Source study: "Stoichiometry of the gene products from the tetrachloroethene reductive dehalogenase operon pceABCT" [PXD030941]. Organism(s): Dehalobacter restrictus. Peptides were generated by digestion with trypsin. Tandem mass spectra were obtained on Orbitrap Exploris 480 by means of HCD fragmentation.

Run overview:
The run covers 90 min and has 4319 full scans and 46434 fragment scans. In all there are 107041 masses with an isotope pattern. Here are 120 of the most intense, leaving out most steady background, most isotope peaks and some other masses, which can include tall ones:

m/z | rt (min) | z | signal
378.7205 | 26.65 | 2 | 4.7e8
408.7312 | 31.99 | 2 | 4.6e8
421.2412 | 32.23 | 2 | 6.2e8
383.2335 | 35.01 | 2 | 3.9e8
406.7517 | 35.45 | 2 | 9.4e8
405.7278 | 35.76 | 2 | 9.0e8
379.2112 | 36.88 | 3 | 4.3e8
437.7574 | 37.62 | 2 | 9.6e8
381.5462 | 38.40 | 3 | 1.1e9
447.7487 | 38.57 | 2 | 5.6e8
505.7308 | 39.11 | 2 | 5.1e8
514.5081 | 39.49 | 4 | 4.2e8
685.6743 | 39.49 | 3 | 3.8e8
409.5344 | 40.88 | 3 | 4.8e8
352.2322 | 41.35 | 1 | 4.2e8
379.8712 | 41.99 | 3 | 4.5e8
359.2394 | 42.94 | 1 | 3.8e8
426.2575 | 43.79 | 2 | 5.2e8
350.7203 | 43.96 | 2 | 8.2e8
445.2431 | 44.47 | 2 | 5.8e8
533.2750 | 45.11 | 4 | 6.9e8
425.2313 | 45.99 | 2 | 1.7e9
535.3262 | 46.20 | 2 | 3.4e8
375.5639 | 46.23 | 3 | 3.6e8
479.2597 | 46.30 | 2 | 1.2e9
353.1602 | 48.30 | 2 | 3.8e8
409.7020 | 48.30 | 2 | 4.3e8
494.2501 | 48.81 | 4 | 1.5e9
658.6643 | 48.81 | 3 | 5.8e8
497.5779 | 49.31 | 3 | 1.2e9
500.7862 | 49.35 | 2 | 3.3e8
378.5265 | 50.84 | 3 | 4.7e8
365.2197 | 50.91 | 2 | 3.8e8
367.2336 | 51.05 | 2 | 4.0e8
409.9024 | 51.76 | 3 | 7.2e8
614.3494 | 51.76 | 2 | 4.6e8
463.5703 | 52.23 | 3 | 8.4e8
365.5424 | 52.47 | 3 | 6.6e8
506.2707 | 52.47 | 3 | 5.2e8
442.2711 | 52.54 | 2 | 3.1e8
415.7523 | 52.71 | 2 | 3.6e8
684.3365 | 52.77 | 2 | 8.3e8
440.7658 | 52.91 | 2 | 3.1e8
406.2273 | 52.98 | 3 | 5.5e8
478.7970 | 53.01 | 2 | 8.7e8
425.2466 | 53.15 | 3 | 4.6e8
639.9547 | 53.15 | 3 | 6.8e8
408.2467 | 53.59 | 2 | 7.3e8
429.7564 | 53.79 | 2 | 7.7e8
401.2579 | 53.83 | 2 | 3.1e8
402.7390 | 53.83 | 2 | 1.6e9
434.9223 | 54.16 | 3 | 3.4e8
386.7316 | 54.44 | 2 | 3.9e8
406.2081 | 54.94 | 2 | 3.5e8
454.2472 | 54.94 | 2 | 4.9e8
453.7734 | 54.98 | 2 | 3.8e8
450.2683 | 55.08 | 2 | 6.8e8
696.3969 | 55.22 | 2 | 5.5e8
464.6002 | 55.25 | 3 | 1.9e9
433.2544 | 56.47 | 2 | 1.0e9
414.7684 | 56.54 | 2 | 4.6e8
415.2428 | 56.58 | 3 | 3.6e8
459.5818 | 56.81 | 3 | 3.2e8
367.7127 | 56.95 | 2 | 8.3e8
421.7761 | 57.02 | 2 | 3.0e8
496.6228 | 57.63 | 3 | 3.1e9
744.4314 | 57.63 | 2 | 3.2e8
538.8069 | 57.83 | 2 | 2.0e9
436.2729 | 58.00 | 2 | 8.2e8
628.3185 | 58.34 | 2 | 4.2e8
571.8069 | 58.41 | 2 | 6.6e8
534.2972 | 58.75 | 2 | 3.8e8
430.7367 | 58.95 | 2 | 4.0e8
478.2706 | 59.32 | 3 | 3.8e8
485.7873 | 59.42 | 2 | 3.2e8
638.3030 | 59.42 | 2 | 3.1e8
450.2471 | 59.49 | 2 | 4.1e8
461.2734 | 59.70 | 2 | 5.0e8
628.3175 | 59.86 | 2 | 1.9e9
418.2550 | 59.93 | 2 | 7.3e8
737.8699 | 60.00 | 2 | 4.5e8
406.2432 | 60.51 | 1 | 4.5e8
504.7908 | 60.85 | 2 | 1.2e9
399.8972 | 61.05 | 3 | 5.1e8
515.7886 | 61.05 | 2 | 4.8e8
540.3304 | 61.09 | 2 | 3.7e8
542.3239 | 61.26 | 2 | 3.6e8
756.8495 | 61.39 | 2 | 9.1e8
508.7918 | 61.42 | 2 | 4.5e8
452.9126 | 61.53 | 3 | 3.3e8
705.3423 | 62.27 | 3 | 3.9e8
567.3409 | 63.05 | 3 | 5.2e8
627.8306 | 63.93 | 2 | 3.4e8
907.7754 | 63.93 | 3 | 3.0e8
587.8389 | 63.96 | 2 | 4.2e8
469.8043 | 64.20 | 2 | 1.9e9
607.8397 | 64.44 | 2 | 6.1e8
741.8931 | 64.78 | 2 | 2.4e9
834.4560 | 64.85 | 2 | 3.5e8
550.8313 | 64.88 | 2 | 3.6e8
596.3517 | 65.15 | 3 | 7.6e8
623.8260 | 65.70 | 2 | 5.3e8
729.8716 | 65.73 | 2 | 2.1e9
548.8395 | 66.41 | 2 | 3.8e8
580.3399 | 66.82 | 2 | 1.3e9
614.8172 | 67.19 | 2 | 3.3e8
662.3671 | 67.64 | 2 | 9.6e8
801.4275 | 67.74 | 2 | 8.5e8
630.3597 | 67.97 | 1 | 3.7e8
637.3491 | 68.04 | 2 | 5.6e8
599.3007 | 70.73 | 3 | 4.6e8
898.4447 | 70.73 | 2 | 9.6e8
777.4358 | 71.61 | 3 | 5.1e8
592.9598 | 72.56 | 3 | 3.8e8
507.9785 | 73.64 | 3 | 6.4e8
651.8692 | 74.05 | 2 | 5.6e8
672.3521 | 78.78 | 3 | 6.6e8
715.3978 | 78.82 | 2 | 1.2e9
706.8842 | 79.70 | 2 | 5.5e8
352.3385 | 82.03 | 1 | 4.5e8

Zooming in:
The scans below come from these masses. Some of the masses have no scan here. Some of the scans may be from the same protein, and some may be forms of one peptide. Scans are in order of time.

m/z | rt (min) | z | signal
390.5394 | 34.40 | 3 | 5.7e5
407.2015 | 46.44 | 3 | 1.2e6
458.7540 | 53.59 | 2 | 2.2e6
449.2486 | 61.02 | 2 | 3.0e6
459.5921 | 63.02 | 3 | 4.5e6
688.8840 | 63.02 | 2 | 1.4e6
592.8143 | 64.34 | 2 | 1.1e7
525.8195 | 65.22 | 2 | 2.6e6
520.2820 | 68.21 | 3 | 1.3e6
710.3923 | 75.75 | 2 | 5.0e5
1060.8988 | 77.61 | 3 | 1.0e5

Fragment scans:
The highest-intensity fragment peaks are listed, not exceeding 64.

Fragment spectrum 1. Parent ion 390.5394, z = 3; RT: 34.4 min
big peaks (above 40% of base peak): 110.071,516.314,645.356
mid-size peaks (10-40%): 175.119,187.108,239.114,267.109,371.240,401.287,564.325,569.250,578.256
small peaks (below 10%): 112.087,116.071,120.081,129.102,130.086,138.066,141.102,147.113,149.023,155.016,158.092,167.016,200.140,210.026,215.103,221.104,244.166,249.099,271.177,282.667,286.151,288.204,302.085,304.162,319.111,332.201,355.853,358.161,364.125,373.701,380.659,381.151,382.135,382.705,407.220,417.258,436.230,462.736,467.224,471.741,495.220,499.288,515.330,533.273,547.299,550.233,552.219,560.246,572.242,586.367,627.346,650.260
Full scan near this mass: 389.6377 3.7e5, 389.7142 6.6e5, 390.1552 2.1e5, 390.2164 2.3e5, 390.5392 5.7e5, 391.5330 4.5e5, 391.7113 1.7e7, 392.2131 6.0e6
Marked peaks: y1 (175.12), y3 (371.24), y8^2 (471.74), y7^2 (407.22), y1-17 (158.09), a2 (200.14), immonium R-17 (112.09), y8-18^2 (462.74)
Proposed peptides:
#1 NIENGRDPVR, 65%
From: Riboflavin biosynthesis protein RibD (ribD, A0A857DJ25), if the peptide is right

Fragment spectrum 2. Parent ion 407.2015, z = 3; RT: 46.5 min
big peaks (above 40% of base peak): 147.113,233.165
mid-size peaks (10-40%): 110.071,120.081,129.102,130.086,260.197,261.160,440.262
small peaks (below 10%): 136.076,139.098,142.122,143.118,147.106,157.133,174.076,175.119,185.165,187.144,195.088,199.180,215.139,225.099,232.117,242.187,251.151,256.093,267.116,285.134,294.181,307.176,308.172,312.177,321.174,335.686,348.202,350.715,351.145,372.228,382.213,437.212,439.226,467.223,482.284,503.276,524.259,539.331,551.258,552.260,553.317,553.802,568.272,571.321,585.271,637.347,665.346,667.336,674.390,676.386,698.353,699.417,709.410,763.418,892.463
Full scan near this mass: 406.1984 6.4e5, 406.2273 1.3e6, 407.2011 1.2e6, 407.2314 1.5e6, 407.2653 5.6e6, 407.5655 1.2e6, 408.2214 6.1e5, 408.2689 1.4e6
Marked peaks: immonium H (110.07), immonium Y (136.08), y5 (553.32), y1 (175.12), a2 (267.12), y7 (709.41), y4 (482.28), y2 (312.18)
Proposed peptides:
#1 MYDTGVAGLHR, 70%
From: Nickel pincer cofactor biosynthesis protein LarB (larB, A0A857DK12), if the peptide is right
Apparently also in the isolation window: ITLESHVPPAR (3+), giving b2 (215.14), y4 (440.26), y5 (539.33), y6 (676.39), y7 (763.42), y8 (892.46)

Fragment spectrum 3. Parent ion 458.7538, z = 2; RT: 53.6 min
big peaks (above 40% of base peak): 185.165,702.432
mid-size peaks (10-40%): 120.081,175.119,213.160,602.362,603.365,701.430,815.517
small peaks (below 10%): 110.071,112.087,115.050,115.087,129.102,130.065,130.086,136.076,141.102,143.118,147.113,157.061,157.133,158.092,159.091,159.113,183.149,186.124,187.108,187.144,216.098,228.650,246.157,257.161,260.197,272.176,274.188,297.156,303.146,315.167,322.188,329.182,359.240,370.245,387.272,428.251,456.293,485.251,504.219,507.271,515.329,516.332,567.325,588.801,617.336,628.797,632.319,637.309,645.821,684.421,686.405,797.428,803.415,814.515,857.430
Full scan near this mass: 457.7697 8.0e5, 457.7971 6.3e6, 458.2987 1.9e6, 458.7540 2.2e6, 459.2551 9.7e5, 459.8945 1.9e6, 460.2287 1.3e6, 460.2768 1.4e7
Marked peaks: y1 (175.12), y5 (617.34), y1-17 (158.09), a2 (272.18), immonium W (159.09), y6 (803.42), immonium R-17 (112.09)
Proposed peptides:
#1 LWTLNNR, 40%
From: HD domain-containing protein (GQ588_01860, A0A857DM11), if the peptide is right

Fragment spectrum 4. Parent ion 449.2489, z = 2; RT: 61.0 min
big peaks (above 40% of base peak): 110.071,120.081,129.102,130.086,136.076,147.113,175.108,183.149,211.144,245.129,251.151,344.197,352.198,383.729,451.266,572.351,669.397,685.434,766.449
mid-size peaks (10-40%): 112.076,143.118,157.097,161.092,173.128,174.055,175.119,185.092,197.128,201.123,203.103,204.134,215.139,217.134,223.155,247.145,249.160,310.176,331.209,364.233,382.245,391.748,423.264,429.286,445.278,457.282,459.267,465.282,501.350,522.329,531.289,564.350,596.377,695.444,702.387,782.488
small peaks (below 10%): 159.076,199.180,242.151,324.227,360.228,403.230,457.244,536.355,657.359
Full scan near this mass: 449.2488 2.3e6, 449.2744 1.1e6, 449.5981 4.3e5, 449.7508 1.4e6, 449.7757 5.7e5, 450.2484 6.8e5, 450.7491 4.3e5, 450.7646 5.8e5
Marked peaks: y1-17 (130.09), PFV internal (344.20), immonium F (120.08), y6^2 (383.73), y1 (147.11), y1-18 (129.10), immonium Y (136.08), y6 (766.45), y5 (669.40), y3 (423.26), y2 (310.18), y4 (522.33), PFVL internal (457.28), FVL internal (360.23)
Proposed peptides:
#1 MPFVLYK, 99%
From: Riboflavin biosynthesis protein RibD (ribD, A0A857DJ25)

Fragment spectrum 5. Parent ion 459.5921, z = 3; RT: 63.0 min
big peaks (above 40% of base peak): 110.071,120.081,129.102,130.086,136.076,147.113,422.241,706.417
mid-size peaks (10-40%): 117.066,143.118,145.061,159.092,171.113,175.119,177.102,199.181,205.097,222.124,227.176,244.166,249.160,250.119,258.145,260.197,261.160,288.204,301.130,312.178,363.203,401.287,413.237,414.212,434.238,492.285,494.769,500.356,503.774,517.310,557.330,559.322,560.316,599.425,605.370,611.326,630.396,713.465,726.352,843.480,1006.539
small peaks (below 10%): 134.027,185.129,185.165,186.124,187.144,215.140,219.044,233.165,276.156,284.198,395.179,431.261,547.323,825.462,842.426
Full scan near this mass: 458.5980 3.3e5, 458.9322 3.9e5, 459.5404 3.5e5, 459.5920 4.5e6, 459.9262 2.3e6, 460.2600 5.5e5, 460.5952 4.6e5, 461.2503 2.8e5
Marked peaks: y1 (147.11), y1-18 (129.10), immonium H (110.07), y6 (706.42), y7^2 (422.24), immonium Y (136.08), y1-17 (130.09), a2 (117.07), b2 (145.06), y7 (843.48), YH internal (301.13), LL-28 internal (199.18), GL-28 internal (143.12), y8^2 (503.77), y2 (260.20), y7-18^2 (413.24), b8-18^2 (434.24), y9^2 (560.32), y8-18^2 (494.77), b3 (258.15), y4 (492.29), y8 (1006.54), y5 (605.37), LL internal (227.18), GL internal (171.11), LYH internal (414.21), TL internal (215.14), TL-28 internal (187.14), GLL internal (284.20), y7-18 (825.46)
Proposed peptides:
#1 SGLLYHTLTMLK, 99%
From: HD domain-containing protein (GQ588_01860, A0A857DM11)

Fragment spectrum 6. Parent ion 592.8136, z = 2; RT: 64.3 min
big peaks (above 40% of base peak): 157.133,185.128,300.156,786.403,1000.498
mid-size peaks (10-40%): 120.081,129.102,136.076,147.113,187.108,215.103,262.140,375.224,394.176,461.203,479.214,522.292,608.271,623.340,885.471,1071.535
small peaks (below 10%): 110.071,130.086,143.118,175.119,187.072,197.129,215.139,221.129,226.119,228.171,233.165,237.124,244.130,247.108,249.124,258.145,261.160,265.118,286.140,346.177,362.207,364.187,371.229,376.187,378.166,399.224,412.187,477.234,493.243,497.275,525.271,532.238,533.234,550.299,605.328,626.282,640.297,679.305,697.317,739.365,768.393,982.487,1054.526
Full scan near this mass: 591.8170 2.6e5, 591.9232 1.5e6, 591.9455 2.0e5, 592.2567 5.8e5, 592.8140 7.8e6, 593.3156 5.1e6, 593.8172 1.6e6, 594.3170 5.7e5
Marked peaks: a2 (157.13), b3 (300.16), y6 (786.40), y8 (1000.50), b2 (185.13), y5 (623.34), y4 (522.29), y9 (1071.54), y2 (262.14), y3 (375.22), DV-28 internal (187.11), y7 (885.47), immonium Y (136.08), YTF-18 internal (394.18), immonium F (120.08), y1 (147.11), DVYT internal (479.21), y1-18 (129.10), DV internal (215.10), a4 (371.23), y1-17 (130.09), TF internal (249.12), DVY internal (378.17), YTF internal (412.19), FLD internal (376.19), YT-18 internal (247.11), TFLD internal (477.23), YT internal (265.12), ADV internal (286.14), y6-18 (768.39), TF-28 internal (221.13), y8-18 (982.49), YTFL internal (525.27), y2-18 (244.13), FL internal (261.16), VYT-18 internal (346.18), y5-18 (605.33), AD internal (187.07), VYT internal (364.19), FL-28 internal (233.17), YT-28 internal (237.12), b4 (399.22), TFL internal (362.21)
Proposed peptides:
#1 LADVYTFLDK, 99%
From: HD domain-containing protein (GQ588_01860, A0A857DM11)

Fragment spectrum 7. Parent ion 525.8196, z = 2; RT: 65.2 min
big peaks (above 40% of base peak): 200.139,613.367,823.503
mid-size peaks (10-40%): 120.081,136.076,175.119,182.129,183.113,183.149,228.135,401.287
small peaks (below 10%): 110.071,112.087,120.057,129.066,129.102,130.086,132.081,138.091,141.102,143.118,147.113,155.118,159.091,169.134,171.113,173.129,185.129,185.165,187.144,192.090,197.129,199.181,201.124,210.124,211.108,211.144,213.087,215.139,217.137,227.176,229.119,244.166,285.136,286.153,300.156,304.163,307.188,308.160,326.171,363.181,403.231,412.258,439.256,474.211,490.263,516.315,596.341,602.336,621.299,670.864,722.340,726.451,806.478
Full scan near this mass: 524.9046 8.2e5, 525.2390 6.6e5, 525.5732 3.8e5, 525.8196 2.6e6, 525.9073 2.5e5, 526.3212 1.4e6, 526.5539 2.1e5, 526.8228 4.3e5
Marked peaks: y7 (823.50), a2 (200.14), y5 (613.37), PL-28 internal (183.15), y1 (175.12), y3 (401.29), b2 (228.14), b2-18 (210.12), LL-28 internal (199.18), PL internal (211.14), y5^2 (307.19), y6 (726.45), b3-17 (308.16), y5-17 (596.34), LPD internal (326.17), LL internal (227.18), y7-17 (806.48), b2-17 (211.11), DL-28 internal (201.12), y4 (516.32), VP-28 internal (169.13), PD internal (213.09), VP internal (197.13), y7^2 (412.26), DL internal (229.12), immonium R-17 (112.09), LPDL internal (439.26)
Proposed peptides:
#1 QVPLPDLLR, 99%
From: Riboflavin biosynthesis protein RibD (ribD, A0A857DJ25)

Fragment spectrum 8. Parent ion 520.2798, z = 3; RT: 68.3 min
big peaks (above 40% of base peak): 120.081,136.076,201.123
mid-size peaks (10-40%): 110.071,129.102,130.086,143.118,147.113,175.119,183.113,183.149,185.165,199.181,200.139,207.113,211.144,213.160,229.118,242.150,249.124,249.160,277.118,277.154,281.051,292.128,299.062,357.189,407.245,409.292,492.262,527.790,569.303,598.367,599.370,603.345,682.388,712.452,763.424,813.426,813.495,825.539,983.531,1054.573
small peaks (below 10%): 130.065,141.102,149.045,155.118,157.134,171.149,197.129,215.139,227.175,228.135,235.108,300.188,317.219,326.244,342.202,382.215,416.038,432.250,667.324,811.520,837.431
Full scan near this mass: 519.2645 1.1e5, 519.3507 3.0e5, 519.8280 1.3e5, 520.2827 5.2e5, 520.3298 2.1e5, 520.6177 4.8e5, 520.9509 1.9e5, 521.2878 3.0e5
Marked peaks: a2 (201.12), immonium Y (136.08), b2 (229.12), y2-18 (200.14), y1-18 (129.10), y1 (147.11), immonium H (110.07), y6 (682.39), y7 (813.43), y1-17 (130.09), y10 (1054.57), y5 (569.30), y9 (983.53), y10^2 (527.79), AGI internal (242.15), YAG internal (292.13), y4 (432.25), y3 (317.22), b3 (342.20), y3-17 (300.19)
Proposed peptides:
#1 DLLYAGIMLHDVAK, 99%
From: HD domain-containing protein (GQ588_01860, A0A857DM11)

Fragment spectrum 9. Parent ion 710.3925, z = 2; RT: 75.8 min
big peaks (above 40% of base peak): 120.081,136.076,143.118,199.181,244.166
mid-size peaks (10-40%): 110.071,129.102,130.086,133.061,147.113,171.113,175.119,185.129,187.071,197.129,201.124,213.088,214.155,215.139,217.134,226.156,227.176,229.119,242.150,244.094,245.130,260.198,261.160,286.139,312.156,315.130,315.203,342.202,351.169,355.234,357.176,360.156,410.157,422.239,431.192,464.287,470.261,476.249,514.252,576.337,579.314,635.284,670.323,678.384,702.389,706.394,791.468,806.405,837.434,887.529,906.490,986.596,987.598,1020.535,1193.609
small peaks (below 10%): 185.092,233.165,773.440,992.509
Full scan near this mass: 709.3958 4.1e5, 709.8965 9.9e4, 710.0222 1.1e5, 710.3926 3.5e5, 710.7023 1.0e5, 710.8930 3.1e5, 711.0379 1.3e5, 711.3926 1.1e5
Marked peaks: immonium F (120.08), a2 (199.18), y2 (244.17), y1-18 (129.10), b2 (227.18), y7 (837.43), y1 (147.11), IDQ internal (357.18), y10 (1193.61), y3 (315.20), y6 (706.39), y1-17 (130.09), MFM internal (410.16), b4 (470.26), y2-18 (226.16), b3 (342.20)
Proposed peptides:
#1 LIDQIMFMLAPK, 99%
From: Riboflavin biosynthesis protein RibD (ribD, A0A857DJ25)
Apparently also in the isolation window: GIDINDIVDGFIK (2+), giving b2 (171.11), y2 (260.20), b3 (286.14), y4 (464.29), y5 (579.31), y6 (678.38), y7 (791.47), y8 (906.49), y9 (1020.54)

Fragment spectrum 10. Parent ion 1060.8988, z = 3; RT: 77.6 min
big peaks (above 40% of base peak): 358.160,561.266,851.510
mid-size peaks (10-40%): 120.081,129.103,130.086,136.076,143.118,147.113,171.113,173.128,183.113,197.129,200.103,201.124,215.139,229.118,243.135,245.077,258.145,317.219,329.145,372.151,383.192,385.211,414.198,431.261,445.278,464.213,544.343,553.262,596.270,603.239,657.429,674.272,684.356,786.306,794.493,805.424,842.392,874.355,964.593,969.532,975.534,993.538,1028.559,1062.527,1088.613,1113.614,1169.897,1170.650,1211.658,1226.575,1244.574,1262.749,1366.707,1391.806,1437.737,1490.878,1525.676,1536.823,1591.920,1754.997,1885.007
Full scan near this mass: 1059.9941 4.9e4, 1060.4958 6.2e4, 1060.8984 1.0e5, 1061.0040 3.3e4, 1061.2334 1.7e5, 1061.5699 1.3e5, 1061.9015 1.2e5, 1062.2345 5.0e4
Marked peaks: b3 (358.16), y8 (851.51), b2 (229.12), y12 (1262.75), y9 (964.59), y13 (1391.81), y1 (147.11), y21^2 (1113.61), a2 (201.12), b8 (842.39), y4 (445.28), y15 (1591.92), y14 (1490.88), y19^2 (1028.56), IDAN internal (414.20), y5 (544.34), immonium Y (136.08), y3 (317.22), DANA internal (372.15), y1-18 (129.10), y1-17 (130.09), y7 (794.49), y16 (1755.00), y6 (657.43)
Proposed peptides:
#1 LDEIDANALGIATEYTVEGQLLGHIVQGIK, 99%
From: HD domain-containing protein (GQ588_01860, A0A857DM11)
Apparently also in the isolation window: ELAQEIADYLGISMGVANVK (2+), giving b2 (243.14), y4 (431.26), b6 (684.36), y8 (805.42), y10 (975.53), y11 (1088.61), y13 (1366.71), y14 (1437.74)

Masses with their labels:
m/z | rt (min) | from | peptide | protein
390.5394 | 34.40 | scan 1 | NIENGRDPVR (uncertain) | ribD, if the peptide is right
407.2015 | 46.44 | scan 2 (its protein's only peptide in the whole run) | MYDTGVAGLHR (uncertain) | larB, if the peptide is right (rests on one peptide)
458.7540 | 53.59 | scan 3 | LWTLNNR (only a guess) | HD domain-containing protein (A0A857DM11), if the peptide is right
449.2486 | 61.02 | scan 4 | MPFVLYK | ribD
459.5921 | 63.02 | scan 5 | SGLLYHTLTMLK | HD domain-containing protein (A0A857DM11)
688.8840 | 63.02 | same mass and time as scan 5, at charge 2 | SGLLYHTLTMLK | HD domain-containing protein (A0A857DM11)
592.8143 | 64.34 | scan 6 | LADVYTFLDK | HD domain-containing protein (A0A857DM11)
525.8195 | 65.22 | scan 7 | QVPLPDLLR | ribD
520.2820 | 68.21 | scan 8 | DLLYAGIMLHDVAK | HD domain-containing protein (A0A857DM11)
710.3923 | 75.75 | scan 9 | LIDQIMFMLAPK | ribD
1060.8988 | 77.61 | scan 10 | LDEIDANALGIATEYTVEGQLLGHIVQGIK | HD domain-containing protein (A0A857DM11)

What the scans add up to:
- Scans 4, 7 and 9: 3 peptides of Riboflavin biosynthesis protein RibD (ribD, A0A857DJ25). These scans cover residues 152-158, 282-290 and 317-328 of its 381 residues. Scan 1 may belong here too.
- Scans 5, 6, 8 and 10: 4 peptides of HD domain-containing protein (GQ588_01860, A0A857DM11). These scans cover residues 145-156 and 161-214 of its 300 residues. Scan 3 may belong here too.